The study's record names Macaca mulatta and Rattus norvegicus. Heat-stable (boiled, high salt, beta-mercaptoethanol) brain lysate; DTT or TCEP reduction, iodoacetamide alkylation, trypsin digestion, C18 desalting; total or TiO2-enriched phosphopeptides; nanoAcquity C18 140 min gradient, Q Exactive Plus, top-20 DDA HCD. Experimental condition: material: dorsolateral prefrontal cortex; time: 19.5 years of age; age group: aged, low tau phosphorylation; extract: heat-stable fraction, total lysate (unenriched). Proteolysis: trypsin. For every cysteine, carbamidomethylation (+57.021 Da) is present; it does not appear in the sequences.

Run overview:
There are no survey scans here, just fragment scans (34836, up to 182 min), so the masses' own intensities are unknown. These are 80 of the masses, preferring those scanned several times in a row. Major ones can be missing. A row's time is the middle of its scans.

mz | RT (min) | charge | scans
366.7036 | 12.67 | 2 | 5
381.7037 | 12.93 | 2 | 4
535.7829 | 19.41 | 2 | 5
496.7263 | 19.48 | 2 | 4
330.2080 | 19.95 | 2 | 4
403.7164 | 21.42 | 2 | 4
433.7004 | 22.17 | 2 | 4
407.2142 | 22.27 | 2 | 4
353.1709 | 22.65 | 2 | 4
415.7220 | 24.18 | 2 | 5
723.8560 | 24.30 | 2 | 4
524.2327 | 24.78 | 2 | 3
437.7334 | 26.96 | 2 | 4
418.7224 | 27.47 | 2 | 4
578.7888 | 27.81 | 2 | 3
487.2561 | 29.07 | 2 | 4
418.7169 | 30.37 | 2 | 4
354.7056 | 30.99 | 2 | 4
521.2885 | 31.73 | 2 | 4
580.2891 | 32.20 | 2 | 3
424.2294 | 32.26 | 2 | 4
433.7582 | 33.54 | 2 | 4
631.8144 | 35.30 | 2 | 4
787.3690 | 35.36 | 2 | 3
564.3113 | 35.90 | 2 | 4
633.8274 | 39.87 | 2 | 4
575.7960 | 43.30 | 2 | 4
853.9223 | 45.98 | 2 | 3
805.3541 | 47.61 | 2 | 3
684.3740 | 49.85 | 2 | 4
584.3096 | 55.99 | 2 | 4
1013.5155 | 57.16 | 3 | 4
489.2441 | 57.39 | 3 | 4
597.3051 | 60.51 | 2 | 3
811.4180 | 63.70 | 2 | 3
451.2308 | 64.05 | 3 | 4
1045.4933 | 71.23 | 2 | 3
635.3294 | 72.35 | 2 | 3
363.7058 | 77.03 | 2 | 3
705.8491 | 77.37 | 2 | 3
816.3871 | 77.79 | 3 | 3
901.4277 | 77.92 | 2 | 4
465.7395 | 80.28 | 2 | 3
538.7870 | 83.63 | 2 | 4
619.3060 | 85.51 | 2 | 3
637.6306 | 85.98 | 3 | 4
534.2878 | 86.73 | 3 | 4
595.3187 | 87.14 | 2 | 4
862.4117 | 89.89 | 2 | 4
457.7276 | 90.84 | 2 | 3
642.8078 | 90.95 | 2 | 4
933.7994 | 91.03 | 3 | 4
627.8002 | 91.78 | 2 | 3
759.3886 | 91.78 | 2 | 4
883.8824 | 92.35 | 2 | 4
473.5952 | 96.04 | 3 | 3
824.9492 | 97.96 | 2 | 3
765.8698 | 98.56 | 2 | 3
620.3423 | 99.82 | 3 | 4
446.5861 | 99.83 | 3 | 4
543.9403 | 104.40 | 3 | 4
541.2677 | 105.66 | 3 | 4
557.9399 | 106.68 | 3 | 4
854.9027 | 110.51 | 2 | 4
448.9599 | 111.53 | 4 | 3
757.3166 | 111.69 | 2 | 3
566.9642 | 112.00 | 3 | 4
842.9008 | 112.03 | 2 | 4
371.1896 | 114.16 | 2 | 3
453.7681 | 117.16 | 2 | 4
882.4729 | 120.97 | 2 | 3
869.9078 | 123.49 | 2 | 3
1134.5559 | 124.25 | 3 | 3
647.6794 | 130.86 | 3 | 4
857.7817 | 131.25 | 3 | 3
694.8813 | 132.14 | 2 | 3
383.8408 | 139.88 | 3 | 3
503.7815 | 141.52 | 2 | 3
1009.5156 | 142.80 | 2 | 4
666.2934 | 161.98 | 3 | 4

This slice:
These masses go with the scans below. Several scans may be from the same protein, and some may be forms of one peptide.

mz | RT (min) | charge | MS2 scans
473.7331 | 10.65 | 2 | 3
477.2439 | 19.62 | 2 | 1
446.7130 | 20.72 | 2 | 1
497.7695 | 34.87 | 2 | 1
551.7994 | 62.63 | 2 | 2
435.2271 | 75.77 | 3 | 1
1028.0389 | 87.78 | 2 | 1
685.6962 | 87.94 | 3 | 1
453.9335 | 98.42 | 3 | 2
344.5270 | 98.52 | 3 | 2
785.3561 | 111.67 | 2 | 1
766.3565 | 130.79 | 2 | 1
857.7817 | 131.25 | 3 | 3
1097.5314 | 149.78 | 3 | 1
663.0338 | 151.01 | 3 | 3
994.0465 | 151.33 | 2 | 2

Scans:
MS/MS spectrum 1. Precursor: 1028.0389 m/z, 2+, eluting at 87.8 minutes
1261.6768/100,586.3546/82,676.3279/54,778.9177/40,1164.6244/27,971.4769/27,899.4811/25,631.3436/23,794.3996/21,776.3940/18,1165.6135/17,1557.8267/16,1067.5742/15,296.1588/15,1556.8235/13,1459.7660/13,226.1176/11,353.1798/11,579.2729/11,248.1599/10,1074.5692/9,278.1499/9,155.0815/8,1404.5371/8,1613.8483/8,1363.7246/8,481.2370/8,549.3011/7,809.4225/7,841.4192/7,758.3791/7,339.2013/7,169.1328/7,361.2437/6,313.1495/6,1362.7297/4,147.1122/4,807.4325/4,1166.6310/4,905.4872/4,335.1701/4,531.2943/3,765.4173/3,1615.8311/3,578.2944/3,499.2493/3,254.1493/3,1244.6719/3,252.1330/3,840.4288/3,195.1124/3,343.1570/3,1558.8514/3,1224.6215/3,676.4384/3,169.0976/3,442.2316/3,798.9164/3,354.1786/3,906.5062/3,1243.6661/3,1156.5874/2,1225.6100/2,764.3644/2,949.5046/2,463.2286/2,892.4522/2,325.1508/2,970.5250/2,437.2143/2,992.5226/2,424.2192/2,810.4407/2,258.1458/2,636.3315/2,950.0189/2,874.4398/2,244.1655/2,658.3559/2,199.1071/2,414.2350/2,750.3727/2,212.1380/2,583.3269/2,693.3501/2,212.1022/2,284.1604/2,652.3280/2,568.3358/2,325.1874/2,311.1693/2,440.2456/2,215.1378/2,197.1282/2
Ions assigned: y1 = 147.1122, y2 = 248.1599, y3 = 361.2437, y5 = 586.3546, y8 = 899.4811, y9 = 970.5250, y10 = 1067.5742, y11 = 1164.6244, y12 = 1261.6768, y12++ = 631.3436, y13 = 1362.7297, y14 = 1459.7660, y15 = 1556.8235, y15++ = 778.9177, y16 = 1613.8483, y16++ = 807.4325, y18++ = 905.4872, b4 = 343.1570, b5 = 442.2316, b6 = 499.2493, b8 = 693.3501, b9 = 794.3996, b13 = 1156.5874, y5-H2O = 568.3358, y12-H2O = 1243.6661, y12-NH3 = 1244.6719, y16-NH3++ = 798.9164, b4-H2O = 325.1508, b5-H2O = 424.2192, b6-H2O = 481.2370, b7-H2O = 578.2944, b9-H2O = 776.3940, a5 = 414.2350, int. GP = 155.0815, int. PA = 169.0976, int. PV-CO = 169.1328, int. PP = 195.1124, int. PV = 197.1282, int. PT = 199.1071, int. LT = 215.1378, int. PQ = 226.1176, int. GPP = 252.1330, int. PVG = 254.1493, int. PPT-H2O = 278.1499, int. SPV = 284.1604, int. PPT = 296.1588, int. PQL = 339.2013, int. GPPT = 353.1798, int. PVGPPT = 549.3011, int. PPAPTD = 579.2729, int. PTDPQL = 652.3280, y15 13C = 1557.8267
Proposed sequence: GTSPVGPPTPPPAPTDPQLTK
Match probability: 99%
Protein: Centrosomal protein 170B (CEP170B, A0A5F8ASP4)

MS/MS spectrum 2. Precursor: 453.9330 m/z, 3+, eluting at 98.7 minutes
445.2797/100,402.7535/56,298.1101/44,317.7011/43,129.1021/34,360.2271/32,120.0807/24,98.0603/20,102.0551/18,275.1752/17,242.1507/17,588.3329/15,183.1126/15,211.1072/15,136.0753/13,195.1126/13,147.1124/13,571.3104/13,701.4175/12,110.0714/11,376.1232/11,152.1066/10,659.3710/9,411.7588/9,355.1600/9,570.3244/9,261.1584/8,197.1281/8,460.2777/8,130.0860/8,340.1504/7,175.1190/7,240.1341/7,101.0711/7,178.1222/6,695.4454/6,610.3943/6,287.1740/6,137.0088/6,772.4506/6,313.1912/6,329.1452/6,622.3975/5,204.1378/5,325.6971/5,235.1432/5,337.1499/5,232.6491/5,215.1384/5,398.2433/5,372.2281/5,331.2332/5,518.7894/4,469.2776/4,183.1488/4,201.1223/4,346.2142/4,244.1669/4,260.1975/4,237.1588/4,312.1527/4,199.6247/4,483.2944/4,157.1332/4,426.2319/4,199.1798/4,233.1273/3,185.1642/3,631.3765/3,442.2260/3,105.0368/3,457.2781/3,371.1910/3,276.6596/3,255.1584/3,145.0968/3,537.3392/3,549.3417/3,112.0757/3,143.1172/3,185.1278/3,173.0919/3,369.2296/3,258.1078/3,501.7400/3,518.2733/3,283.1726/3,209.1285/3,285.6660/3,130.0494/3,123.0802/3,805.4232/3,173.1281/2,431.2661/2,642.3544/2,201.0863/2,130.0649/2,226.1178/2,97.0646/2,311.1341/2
Ions assigned: y1 = 147.1124, y2 = 260.1975, y3 = 331.2332, y4 = 460.2777, y6 = 701.4175, b6 = 588.3329, b7 = 659.3710, b8 = 772.4506, y1-H2O = 129.1021, y1-NH3 = 130.0860, b5-H2O = 469.2776, b5-H2O++ = 235.1432, b6-H2O = 570.3244, b6-NH3 = 571.3104, b6-H2O++ = 285.6660, a7 = 631.3765, immonium Q = 101.0711, immonium E = 102.0551
Proposed sequence: KISGTTALQEALK
Match probability: 90%
Protein: CAP-Gly domain containing linker protein 1 (CLIP1, F6T4A4) (or a close relative)

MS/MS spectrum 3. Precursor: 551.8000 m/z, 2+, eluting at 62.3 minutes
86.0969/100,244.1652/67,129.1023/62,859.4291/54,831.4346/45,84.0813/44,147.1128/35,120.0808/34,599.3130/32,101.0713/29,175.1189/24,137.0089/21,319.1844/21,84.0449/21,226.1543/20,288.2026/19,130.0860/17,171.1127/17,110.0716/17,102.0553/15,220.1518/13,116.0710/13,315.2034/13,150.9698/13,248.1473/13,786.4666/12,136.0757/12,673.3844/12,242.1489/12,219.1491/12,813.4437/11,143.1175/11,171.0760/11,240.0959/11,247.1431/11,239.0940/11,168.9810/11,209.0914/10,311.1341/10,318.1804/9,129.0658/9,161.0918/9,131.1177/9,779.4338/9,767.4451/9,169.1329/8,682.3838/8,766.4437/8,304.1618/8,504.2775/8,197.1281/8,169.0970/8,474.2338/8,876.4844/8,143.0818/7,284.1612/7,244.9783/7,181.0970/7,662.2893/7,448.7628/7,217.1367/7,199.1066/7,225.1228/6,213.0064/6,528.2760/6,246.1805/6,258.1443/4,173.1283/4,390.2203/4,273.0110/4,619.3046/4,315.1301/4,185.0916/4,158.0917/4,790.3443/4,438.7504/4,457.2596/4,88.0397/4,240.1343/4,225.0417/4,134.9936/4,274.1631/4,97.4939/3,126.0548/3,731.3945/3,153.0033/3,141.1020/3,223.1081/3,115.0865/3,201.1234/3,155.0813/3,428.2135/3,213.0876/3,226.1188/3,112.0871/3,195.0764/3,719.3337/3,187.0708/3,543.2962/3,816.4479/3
Ions assigned: y1 = 147.1128, y2 = 244.1652, y4 = 504.2775, b4 = 528.2760, b5 = 599.3130, b7 = 859.4291, y1-H2O = 129.1023, y1-NH3 = 130.0860, y2-H2O = 226.1543, a7 = 831.4346, immonium E-H2O = 84.0449, immonium K-NH3 = 84.0813, immonium L/I = 86.0969, immonium E = 102.0553, immonium R-NH3 = 112.0871, immonium Y = 136.0757
Proposed sequence: REELAPYPK
Match probability: 50%
Protein: Polyglutamine-binding protein 1 (PQBP1, F6S5L8), if the peptide is right

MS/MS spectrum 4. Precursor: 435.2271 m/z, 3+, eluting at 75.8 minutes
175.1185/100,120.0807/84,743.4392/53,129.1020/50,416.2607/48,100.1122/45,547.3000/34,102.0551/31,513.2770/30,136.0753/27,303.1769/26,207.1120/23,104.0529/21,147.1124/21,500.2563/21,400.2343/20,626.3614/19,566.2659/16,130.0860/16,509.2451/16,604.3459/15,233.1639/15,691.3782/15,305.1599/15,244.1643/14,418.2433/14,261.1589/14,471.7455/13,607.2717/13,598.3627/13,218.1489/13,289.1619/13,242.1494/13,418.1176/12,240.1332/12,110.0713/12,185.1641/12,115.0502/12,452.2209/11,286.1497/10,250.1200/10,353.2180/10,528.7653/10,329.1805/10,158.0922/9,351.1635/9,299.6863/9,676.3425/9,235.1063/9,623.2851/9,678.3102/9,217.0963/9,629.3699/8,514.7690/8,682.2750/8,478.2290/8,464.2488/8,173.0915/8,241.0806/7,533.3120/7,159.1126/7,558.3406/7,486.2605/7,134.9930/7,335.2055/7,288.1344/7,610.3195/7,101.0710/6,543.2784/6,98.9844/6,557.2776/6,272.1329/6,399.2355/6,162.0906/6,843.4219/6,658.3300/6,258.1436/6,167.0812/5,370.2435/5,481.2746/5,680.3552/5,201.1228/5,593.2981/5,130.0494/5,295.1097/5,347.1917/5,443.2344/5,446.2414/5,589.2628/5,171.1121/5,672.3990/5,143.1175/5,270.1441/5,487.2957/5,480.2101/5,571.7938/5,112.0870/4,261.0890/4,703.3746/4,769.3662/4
Ions assigned: y1 = 147.1124, y2 = 218.1489, y3 = 347.1917, y4 = 478.2290, y5 = 607.2717, y6 = 678.3102, b3 = 399.2355, b4 = 513.2770, b5 = 626.3614, y1-H2O = 129.1020, y1-NH3 = 130.0860, y2-NH3 = 201.1228, y3-H2O = 329.1805, y5-H2O = 589.2628, a5 = 598.3627, immonium E = 102.0551, immonium M = 104.0529, immonium R-NH3 = 112.0870
Proposed sequence: LRENLAEMEAK
Match probability: 90%
Next best: EKLQEEMLQR (5%)
More than one peptide fits the precursor and some of the fragments.
Protein: CAP-Gly domain containing linker protein 1 (CLIP1, F6T4A4)

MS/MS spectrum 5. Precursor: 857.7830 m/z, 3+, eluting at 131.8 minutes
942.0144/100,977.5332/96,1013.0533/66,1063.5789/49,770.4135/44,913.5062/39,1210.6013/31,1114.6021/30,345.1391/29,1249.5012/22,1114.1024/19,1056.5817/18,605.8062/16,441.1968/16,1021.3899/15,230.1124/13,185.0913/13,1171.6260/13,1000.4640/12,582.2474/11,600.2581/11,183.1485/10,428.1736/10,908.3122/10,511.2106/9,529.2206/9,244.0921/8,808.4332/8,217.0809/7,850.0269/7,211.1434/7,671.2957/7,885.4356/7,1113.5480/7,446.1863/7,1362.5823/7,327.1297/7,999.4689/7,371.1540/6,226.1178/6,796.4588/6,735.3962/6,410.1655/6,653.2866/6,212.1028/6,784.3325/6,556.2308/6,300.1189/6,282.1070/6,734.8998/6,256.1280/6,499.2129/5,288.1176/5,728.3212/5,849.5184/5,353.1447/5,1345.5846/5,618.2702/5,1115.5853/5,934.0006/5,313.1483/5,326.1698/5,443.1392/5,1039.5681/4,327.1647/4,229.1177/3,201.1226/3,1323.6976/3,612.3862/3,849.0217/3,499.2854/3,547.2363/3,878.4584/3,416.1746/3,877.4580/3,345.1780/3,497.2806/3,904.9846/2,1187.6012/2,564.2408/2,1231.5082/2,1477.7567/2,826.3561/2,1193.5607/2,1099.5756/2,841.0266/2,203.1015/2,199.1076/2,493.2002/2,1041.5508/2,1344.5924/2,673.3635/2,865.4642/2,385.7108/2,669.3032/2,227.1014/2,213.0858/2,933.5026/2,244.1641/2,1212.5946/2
Ions assigned: y6 = 612.3862, y8 = 796.4588, y10 = 1056.5817, y13++ = 734.8998, y14++ = 808.4332, y16++ = 913.5062, y17++ = 942.0144, y18++ = 977.5332, y19++ = 1013.0533, y20++ = 1063.5789, y21++ = 1114.1024, y22++ = 1171.6260, b3 = 230.1124, b4 = 345.1391, b5 = 446.1863, b6 = 547.2363, b7 = 618.2702, y10-NH3 = 1039.5681, y12-NH3 = 1323.6976, y16-NH3++ = 904.9846, y17-NH3++ = 933.5026, b3-H2O = 212.1028, b4-H2O = 327.1297, b5-H2O = 428.1736, b6-H2O = 529.2206, b7-H2O = 600.2581, b8-H2O = 671.2957, b9-H2O = 728.3212, int. PL-CO = 183.1485, int. PS = 185.0913, int. TT = 203.1015, int. PL = 211.1434, int. DT = 217.0809, int. AGP = 226.1178, int. GAD = 244.0921, int. ADT = 288.1176, int. SPGA = 313.1483, int. TTAA = 345.1780, y13++ 13C = 735.3962, y21++ 13C = 1114.6021
Proposed sequence: TGADTTAAGPLFQQRPYPSPGAVLR
Match probability: 99%
Protein: Polyglutamine-binding protein 1 (PQBP1, F6S5L8)

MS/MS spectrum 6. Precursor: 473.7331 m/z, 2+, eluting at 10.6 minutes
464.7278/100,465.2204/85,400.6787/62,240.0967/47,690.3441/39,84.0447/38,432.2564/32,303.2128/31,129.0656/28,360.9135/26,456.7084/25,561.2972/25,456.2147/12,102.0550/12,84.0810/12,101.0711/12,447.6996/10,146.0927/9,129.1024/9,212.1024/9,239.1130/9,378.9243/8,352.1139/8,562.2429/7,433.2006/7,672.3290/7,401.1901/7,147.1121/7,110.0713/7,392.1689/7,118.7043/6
Ions assigned: y1 = 147.1121, y2 = 303.2128, y3 = 432.2564, y4 = 561.2972, y5 = 690.3441, b6++ = 400.6787, y1-H2O = 129.1024, y5-H2O = 672.3290, y6-NH3++ = 401.1901, b2-H2O = 239.1130, b2-NH3 = 240.0967, b6-NH3++ = 392.1689, a1 = 101.0711, p-H2O++ = 464.7278, p-NH3++ = 465.2204, immonium E-H2O = 84.0447, immonium K-NH3 = 84.0810, immonium E = 102.0550
Proposed sequence: QQEEERK
Match probability: 99%
Protein: Complexin-2 (Cplx2, P84087, Rattus norvegicus) (or a close relative)

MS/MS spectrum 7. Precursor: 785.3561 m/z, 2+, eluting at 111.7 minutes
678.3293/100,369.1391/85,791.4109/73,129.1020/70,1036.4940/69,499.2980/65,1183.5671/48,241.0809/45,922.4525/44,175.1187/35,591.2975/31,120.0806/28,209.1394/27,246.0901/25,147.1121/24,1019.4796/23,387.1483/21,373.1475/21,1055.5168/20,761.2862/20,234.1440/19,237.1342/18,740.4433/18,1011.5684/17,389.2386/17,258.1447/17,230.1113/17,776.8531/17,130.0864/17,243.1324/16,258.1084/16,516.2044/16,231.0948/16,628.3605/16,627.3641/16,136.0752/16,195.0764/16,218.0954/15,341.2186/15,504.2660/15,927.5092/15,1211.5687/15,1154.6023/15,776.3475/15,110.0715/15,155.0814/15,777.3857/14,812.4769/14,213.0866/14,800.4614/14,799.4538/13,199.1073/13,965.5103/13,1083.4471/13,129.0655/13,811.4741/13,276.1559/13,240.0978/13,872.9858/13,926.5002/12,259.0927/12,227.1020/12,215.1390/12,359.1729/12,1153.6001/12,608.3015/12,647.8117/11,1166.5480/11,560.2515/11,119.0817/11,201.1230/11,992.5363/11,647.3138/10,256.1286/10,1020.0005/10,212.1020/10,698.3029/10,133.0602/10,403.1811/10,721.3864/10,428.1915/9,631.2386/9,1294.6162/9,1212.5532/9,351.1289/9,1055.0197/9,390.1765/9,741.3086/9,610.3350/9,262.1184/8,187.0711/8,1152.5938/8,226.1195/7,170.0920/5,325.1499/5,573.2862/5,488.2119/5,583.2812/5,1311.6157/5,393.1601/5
Ions assigned: y1 = 147.1121, y2 = 276.1559, y3 = 389.2386, y4 = 504.2660, y5 = 591.2975, y6 = 678.3293, y7 = 791.4109, y8 = 922.4525, y9 = 1036.4940, y10 = 1183.5671, y11 = 1311.6157, b2 = 259.0927, b3 = 387.1483, y1-H2O = 129.1020, y1-NH3 = 130.0864, y2-H2O = 258.1447, y5-H2O = 573.2862, y9-NH3 = 1019.4796, y10-NH3 = 1166.5480, y10-H2O++ = 583.2812, y11-H2O++ = 647.3138, y11-NH3++ = 647.8117, b2-H2O = 241.0809, b3-H2O = 369.1391, b4-H2O = 516.2044, b5-NH3 = 631.2386, b6-H2O = 761.2862, a2 = 231.0948, p-H2O++ = 776.3475, p-NH3++ = 776.8531, int. LS = 201.1230, int. LE-CO = 215.1390, int. NM-CO = 218.0954, int. EQ-CO = 230.1113, int. EQ-H2O = 240.0978, int. LE = 243.1324, int. NM = 246.0901, int. EQ = 258.1084, int. FN = 262.1184, int. NML = 359.1729, int. QFN = 390.1765, int. FNM = 393.1601, int. LSSD = 403.1811, immonium F = 120.0806
Proposed sequence: EEQFNMLSSDLEK
Match probability: 99%
Protein: CAP-Gly domain containing linker protein 1 (CLIP1, F6T4A4)
Another precursor seems to contribute: VKEESLLPGTSGPEDALQPVQR, 3+, precursor 784.08. Ions: y1 = 175.1187, y4 = 499.2980, y6 = 740.4433, b7 = 799.4538, y7 = 811.4741, y8 = 926.5002, y10 = 1152.5938

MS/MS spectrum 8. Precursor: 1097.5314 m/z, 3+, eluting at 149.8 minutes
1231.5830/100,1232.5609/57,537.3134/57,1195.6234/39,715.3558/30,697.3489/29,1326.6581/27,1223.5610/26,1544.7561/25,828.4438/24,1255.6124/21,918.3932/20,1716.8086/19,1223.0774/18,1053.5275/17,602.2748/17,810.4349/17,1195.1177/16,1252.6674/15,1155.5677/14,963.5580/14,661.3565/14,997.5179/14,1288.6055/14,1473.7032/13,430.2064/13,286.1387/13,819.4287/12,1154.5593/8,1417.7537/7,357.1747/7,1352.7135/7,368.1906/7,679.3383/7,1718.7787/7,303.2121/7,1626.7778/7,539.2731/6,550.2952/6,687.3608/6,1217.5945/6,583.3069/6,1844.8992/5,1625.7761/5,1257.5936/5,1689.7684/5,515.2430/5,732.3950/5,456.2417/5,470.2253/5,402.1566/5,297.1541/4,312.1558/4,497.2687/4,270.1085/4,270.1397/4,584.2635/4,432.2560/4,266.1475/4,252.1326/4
Ions assigned: y2 = 303.2121, y3 = 432.2560, y6 = 661.3565, y7 = 732.3950, y8 = 819.4287, y10 = 1053.5275, y11 = 1154.5593, y12 = 1255.6124, y13 = 1326.6581, y14 = 1473.7032, y15 = 1544.7561, y17 = 1716.8086, y18 = 1844.8992, y24++ = 1231.5830, b6 = 515.2430, b7 = 602.2748, b8 = 715.3558, b9 = 828.4438, y24-NH3++ = 1223.0774, b4-H2O = 297.1541, b5-H2O = 368.1906, b7-H2O = 584.2635, b8-H2O = 697.3489, b9-H2O = 810.4349, a8 = 687.3608, int. TQGD = 402.1566, int. PGFQ = 430.2064, y11 13C = 1155.5677
Proposed sequence: LGGSAESLIPGFQSTQGDAFATTSFSAGTAEKR selected as M+1
Match probability: 60%
Next best: LGGSAESLIPGFQSTQ(+0.98)GDAFATTSFSAGTAEKR (15%); LGGSAESLIPGFQ(+0.98)STQGDAFATTSFSAGTAEKR (15%)
The extra dalton could be deamidation or an isotope peak.
Protein: AP2-associated protein kinase 1 (EGK_05406, A0A8J8YR89)

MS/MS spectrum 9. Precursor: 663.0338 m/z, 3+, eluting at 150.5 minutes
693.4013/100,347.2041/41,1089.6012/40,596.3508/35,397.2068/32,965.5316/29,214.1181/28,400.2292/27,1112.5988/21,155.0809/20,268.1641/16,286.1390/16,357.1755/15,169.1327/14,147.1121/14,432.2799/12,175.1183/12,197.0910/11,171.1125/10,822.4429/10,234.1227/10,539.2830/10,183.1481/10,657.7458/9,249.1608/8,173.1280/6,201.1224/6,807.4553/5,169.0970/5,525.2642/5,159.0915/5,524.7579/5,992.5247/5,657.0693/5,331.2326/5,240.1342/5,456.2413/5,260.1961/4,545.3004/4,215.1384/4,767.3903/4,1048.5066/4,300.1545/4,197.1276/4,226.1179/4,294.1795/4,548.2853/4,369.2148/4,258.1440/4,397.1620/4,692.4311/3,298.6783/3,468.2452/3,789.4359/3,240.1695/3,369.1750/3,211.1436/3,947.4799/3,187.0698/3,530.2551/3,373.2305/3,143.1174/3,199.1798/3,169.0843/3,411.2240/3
Ions assigned: y1 = 175.1183, y3 = 400.2292, y5 = 596.3508, y5++ = 298.6783, y6 = 693.4013, y6++ = 347.2041, y7 = 822.4429, y10 = 1089.6012, y10++ = 545.3004, b2 = 187.0698, b3 = 286.1390, b4 = 357.1755, b5 = 456.2413, b8-H2O = 767.3903, a3 = 258.1440, int. VA-CO = 143.1174, int. PG = 155.0809, int. PV-CO = 169.1327, int. VA = 171.1125, int. SL-CO = 173.1280, int. IP-CO = 183.1481, int. PV = 197.1276, int. SL = 201.1224, int. IP = 211.1436, int. PQ = 226.1179, int. IPG = 268.1641, int. PPV = 294.1795, int. AVE = 300.1545, int. PGLE = 397.2068
Proposed sequence: ADVAVESLIPGLEPPVPQR
Match probability: 99%
Protein: AP2-associated protein kinase 1 (EGK_05406, A0A8J8YR89)

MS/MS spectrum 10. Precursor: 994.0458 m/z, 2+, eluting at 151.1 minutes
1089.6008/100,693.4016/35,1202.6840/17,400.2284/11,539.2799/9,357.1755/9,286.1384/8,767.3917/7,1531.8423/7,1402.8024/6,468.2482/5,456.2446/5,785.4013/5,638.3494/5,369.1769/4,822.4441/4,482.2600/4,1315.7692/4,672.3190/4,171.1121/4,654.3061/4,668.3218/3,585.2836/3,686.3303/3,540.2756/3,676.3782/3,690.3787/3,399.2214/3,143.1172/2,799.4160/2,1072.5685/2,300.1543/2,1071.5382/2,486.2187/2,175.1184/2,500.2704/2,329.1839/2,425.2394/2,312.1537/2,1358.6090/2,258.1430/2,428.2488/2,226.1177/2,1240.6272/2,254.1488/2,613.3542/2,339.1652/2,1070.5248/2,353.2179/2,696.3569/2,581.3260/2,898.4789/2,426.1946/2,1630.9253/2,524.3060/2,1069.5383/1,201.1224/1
Same neutral mass as scan 9, at another charge. Recurring here: that scan's b3, b4, b5, y1, y3, y6, y7 and y10.
Ions assigned: y1 = 175.1184, y3 = 400.2284, y6 = 693.4016, y7 = 822.4441, y10 = 1089.6008, y11 = 1202.6840, y12 = 1315.7692, y13 = 1402.8024, y14 = 1531.8423, b3 = 286.1384, b4 = 357.1755, b5 = 456.2446, b6 = 585.2836, b7 = 672.3190, b8 = 785.4013, b9 = 898.4789, y6-NH3 = 676.3782, y10-NH3 = 1072.5685, b4-H2O = 339.1652, b7-H2O = 654.3061, b8-H2O = 767.3917, a3 = 258.1430, a5 = 428.2488, int. VA-CO = 143.1172, int. VA = 171.1121, int. SL = 201.1224, int. PQ = 226.1177, int. AVE = 300.1543, int. VAVE = 399.2214
Proposed sequence: ADVAVESLIPGLEPPVPQR
Match probability: 99%
Protein: AP2-associated protein kinase 1 (EGK_05406, A0A8J8YR89)

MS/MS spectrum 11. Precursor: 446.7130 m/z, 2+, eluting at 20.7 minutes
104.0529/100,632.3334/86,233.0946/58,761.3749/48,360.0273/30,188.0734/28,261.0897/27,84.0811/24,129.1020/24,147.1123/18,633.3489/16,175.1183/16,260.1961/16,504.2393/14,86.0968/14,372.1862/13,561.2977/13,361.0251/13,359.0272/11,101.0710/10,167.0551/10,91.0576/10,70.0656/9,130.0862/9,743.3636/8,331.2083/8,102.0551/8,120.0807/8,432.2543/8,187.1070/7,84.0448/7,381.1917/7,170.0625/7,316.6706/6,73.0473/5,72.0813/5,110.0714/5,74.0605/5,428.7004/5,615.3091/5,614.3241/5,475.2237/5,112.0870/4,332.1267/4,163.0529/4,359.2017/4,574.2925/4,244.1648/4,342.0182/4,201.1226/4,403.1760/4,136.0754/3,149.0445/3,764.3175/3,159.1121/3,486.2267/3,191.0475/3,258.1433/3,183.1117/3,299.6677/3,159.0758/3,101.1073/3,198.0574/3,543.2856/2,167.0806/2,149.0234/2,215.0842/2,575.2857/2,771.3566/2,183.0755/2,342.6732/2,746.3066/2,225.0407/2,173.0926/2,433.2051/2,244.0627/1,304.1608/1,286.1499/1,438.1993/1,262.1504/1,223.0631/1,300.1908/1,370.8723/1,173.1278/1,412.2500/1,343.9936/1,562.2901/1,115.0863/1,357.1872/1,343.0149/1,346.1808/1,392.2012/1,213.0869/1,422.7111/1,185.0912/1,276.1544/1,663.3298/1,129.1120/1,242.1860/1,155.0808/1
Ions assigned: y1 = 147.1123, y2 = 276.1544, y3 = 432.2543, y4 = 561.2977, y5 = 632.3334, y5++ = 316.6706, y6 = 761.3749, y6++ = 381.1917, b2 = 261.0897, b3 = 332.1267, b6 = 746.3066, y1-H2O = 129.1020, y1-NH3 = 130.0862, y2-H2O = 258.1433, y4-H2O = 543.2856, y5-H2O = 614.3241, y5-NH3 = 615.3091, y6-H2O = 743.3636, y6-H2O++ = 372.1862, a2 = 233.0946, p-NH3++ = 438.1993, int. ER = 286.1499, int. AER = 357.1872, int. EAER = 486.2267, immonium E-H2O = 84.0448, immonium K-NH3 = 84.0811, immonium K = 101.1073, immonium E = 102.0551, immonium M = 104.0529, immonium R-NH3 = 112.0870, immonium R = 129.1120
Proposed sequence: MEAEREK
Match probability: 99%
Protein: Complexin-2 (Cplx2, P84087, Rattus norvegicus)

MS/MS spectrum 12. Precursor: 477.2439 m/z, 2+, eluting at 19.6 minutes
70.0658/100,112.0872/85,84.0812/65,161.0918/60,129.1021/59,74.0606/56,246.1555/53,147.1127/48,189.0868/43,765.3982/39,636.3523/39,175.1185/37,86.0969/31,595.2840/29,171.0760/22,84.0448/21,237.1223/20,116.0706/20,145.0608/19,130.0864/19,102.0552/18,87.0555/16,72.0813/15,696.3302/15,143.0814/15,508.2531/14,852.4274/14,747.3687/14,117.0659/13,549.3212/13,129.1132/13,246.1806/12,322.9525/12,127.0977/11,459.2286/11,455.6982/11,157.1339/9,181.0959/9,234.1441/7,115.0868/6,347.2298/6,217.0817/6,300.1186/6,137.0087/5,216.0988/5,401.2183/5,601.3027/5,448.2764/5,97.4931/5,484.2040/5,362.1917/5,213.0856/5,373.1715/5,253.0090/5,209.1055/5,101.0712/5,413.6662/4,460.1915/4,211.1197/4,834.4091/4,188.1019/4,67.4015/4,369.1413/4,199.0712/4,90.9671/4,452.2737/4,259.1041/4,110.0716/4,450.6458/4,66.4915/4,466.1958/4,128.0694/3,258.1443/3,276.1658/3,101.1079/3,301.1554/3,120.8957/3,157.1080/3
Ions assigned: y1 = 147.1127, y2 = 246.1806, y3 = 347.2298, y4 = 448.2764, y5 = 549.3212, y6 = 636.3523, y7 = 765.3982, y8 = 852.4274, b2 = 189.0868, y1-H2O = 129.1021, y1-NH3 = 130.0864, b2-H2O = 171.0760, b3-H2O = 300.1186, a1 = 74.0606, a2 = 161.0918, immonium V = 72.0813, immonium E-H2O = 84.0448, immonium K-NH3 = 84.0812, immonium K = 101.1079, immonium E = 102.0552
Proposed sequence: TSESTTTVK
Match probability: 99%
Protein: Erbin (ERBIN, F7GX57)

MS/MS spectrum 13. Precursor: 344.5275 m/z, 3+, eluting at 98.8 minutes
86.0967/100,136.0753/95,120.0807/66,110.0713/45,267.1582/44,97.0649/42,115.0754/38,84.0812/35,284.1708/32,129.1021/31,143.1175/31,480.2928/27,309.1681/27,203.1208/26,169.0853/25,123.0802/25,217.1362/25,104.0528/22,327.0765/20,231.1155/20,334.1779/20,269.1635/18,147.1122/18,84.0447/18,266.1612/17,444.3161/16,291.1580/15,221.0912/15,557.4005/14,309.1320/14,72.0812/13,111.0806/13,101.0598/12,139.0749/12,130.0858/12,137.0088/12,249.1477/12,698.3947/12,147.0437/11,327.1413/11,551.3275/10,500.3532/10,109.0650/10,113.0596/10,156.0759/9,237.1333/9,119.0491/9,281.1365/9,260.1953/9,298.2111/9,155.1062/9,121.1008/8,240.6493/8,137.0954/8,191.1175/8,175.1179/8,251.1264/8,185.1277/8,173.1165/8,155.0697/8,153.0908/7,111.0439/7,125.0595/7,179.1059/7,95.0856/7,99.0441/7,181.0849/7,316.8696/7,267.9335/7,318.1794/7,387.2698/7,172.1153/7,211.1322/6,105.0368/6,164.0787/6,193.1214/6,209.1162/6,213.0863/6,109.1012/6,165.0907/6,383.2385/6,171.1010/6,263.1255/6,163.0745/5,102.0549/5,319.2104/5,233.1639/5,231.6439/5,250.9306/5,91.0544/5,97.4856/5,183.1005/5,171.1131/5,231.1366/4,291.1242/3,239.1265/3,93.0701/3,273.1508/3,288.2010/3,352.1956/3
Ions assigned: y1 = 147.1122, y2 = 284.1708, y3 = 383.2385, y4 = 480.2928, y4++ = 240.6493, y5 = 551.3275, y6 = 698.3947, b2 = 221.0912, b3 = 334.1779, y1-H2O = 129.1021, y1-NH3 = 130.0858, y2-H2O = 266.1612, int. GLF = 318.1794, immonium V = 72.0812, immonium K-NH3 = 84.0812, immonium L/I = 86.0967, immonium H = 110.0713, immonium F = 120.0807, immonium Y = 136.0753
Proposed sequence: YGLFAPVHK
Match probability: 99%
Protein: CAP-Gly domain containing linker protein 1 (CLIP1, F6T4A4)

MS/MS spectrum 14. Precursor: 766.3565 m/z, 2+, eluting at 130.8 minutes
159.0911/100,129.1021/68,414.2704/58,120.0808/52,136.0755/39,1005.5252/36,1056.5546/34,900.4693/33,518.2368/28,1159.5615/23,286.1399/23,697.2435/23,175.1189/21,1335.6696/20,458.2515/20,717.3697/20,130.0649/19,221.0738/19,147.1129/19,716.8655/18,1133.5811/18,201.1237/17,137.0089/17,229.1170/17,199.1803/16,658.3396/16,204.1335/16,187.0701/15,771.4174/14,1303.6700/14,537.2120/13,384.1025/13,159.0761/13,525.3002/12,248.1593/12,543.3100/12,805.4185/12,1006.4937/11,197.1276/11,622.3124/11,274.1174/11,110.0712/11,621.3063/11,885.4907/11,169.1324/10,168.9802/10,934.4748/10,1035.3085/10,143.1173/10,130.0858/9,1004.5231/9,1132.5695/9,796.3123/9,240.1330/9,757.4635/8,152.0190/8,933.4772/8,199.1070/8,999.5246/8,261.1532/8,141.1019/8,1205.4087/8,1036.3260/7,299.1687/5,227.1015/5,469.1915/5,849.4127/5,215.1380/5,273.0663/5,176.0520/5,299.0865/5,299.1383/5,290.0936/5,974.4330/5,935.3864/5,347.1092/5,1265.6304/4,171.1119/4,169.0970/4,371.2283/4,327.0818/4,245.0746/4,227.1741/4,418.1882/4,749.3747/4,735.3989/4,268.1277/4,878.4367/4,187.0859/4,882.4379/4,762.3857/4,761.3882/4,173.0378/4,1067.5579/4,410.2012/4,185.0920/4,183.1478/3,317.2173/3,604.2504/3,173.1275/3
Ions assigned: y1 = 147.1129, y2 = 204.1335, y3 = 317.2173, y4 = 414.2704, y5 = 543.3100, y6 = 658.3396, y7 = 771.4174, y8 = 900.4693, y9 = 999.5246, y10 = 1056.5546, y1-H2O = 129.1021, y1-NH3 = 130.0858, y5-H2O = 525.3002, int. GVE-H2O = 268.1277, int. GVE = 286.1399, immonium W = 159.0911
Proposed sequence: EWCGVELDEPLGK
Match probability: 99%
Protein: CAP-Gly domain containing linker protein 1 (CLIP1, F6T4A4) (or a close relative)

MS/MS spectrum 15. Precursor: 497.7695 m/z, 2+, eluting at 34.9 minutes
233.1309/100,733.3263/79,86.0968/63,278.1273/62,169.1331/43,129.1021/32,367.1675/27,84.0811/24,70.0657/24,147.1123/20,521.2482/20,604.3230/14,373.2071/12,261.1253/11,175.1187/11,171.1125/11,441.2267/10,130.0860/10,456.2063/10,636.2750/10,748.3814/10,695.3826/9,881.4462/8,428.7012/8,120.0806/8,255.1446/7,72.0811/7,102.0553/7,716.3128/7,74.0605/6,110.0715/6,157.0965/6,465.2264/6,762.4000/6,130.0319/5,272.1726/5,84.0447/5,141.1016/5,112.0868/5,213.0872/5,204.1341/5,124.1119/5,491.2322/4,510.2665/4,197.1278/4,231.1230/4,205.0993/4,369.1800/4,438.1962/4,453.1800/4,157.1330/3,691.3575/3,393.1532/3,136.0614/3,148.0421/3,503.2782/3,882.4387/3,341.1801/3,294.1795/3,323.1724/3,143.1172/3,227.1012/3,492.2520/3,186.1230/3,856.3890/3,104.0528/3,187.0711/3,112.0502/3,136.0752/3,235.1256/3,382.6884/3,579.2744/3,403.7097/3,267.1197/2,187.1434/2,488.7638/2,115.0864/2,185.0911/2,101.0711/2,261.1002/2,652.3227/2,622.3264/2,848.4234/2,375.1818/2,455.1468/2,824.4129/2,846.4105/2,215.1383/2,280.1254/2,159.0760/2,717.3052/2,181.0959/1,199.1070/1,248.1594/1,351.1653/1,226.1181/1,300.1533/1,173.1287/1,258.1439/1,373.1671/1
Ions assigned: y1 = 147.1123, y3 = 373.2071, y4 = 510.2665, y6 = 695.3826, y8 = 881.4462, y8++ = 441.2267, b2 = 171.1125, b3 = 300.1533, b6 = 622.3264, b8 = 848.4234, y1-H2O = 129.1021, y1-NH3 = 130.0860, y2-H2O = 258.1439, y4-H2O = 492.2520, y7-H2O++ = 403.7097, b6-H2O = 604.3230, a2 = 143.1172, p-H2O++ = 488.7638, immonium P = 70.0657, immonium E-H2O = 84.0447, immonium K-NH3 = 84.0811, immonium L/I = 86.0968, immonium E = 102.0553, immonium H = 110.0715
Proposed sequence: LGEGKHPEK
Match probability: 99%
Protein: AP2-associated protein kinase 1 (EGK_05406, A0A8J8YR89)

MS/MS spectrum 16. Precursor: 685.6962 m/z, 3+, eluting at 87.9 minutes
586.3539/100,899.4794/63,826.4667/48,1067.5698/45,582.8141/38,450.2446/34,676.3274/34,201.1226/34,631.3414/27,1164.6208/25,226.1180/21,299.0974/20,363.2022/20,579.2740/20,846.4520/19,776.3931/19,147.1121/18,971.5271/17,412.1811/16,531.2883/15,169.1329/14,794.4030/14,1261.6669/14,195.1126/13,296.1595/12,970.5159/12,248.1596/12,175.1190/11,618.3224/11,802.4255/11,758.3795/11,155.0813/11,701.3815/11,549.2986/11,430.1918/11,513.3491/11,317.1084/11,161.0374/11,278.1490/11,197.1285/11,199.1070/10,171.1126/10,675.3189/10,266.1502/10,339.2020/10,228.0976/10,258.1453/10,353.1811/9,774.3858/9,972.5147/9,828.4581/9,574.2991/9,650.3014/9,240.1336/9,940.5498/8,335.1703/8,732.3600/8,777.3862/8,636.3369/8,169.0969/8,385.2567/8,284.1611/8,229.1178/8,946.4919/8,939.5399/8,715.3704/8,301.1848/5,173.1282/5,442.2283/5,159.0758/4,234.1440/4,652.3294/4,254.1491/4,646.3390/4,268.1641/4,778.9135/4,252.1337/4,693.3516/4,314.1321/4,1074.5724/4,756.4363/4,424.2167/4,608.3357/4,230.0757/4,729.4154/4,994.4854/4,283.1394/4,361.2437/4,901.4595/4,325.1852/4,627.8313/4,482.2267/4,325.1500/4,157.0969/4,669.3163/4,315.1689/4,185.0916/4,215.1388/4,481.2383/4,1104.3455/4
Same neutral mass as scan 1, at another charge and at about the same time. Shared peaks include scan 1's y5, y8, y9, y10, y11, y12, y12++ and y15++.
Ions assigned: y1 = 147.1121, y2 = 248.1596, y3 = 361.2437, y5 = 586.3539, y6 = 701.3815, y7 = 802.4255, y8 = 899.4794, y8++ = 450.2446, y9 = 970.5159, y10 = 1067.5698, y11 = 1164.6208, y11++ = 582.8141, y12 = 1261.6669, y12++ = 631.3414, y15++ = 778.9135, b2 = 159.0758, b5 = 442.2283, b8 = 693.3516, b9 = 794.4030, y11-NH3++ = 574.2991, b3-H2O = 228.0976, b4-H2O = 325.1500, b5-H2O = 424.2167, b6-H2O = 481.2383, b9-H2O = 776.3931, int. GP = 155.0813, int. VG = 157.0969, int. PA = 169.0969, int. PV-CO = 169.1329, int. PT-CO = 171.1126, int. SP = 185.0916, int. PP = 195.1126, int. PV = 197.1285, int. PT = 199.1070, int. LT = 215.1388, int. PQ = 226.1180, int. GPP = 252.1337, int. PVG = 254.1491, int. PPA = 266.1502, int. PPT-H2O = 278.1490, int. SPV = 284.1611, int. PPT = 296.1595, int. PTD = 314.1321, int. PQL = 339.2020, int. GPPT = 353.1811, int. PPPA = 363.2022, int. PVGPPT = 549.2986, int. PPAPTD = 579.2740, int. PTDPQL = 652.3294
Proposed sequence: GTSPVGPPTPPPAPTDPQLTK
Match probability: 99%
Protein: Centrosomal protein 170B (CEP170B, A0A5F8ASP4)

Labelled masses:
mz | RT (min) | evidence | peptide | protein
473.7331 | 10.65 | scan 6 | QQEEERK | Cplx2 (or a close relative)
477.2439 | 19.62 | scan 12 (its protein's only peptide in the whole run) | TSESTTTVK | ERBIN (rests on one peptide)
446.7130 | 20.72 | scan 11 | MEAEREK | Cplx2
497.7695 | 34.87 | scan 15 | LGEGKHPEK | AP2-associated protein kinase 1 (A0A8J8YR89)
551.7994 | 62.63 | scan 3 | REELAPYPK (only a guess) | PQBP1, if the peptide is right
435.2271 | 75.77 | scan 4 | LRENLAEMEAK | CLIP1
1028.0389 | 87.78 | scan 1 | GTSPVGPPTPPPAPTDPQLTK | CEP170B
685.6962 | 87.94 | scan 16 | GTSPVGPPTPPPAPTDPQLTK | CEP170B
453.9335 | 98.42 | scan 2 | KISGTTALQEALK | CLIP1 (or a close relative)
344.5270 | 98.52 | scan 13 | YGLFAPVHK | CLIP1
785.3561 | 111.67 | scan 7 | EEQFNMLSSDLEK | CLIP1
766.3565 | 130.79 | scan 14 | EWCGVELDEPLGK | CLIP1 (or a close relative)
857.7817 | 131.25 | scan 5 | TGADTTAAGPLFQQRPYPSPGAVLR | PQBP1
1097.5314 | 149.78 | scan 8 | LGGSAESLIPGFQSTQGDAFATTSFSAGTAEKR selected as M+1 (uncertain) | AP2-associated protein kinase 1 (A0A8J8YR89)
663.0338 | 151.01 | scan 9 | ADVAVESLIPGLEPPVPQR | AP2-associated protein kinase 1 (A0A8J8YR89)
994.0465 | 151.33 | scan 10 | ADVAVESLIPGLEPPVPQR | AP2-associated protein kinase 1 (A0A8J8YR89)

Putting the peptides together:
- Scans 2, 4, 7, 13 and 14: 5 peptides of CAP-Gly domain containing linker protein 1 (CLIP1, F6T4A4). These scans cover residues 240-252, 269-277, 346-358 and 885-908 of its 2194 residues. 2 of the peptides could also come from a close relative.
- Scans 6 and 11: 2 peptides of Complexin-2 (Cplx2, P84087, Rattus norvegicus). These scans cover residues 43-49 and 55-61 of its 134 residues. 1 of the peptides could also come from a close relative.
- Scans 8, 9, 10 and 15: 3 peptides of AP2-associated protein kinase 1 (EGK_05406, A0A8J8YR89). These scans cover residues 720-761 and 826-844 of its 962 residues.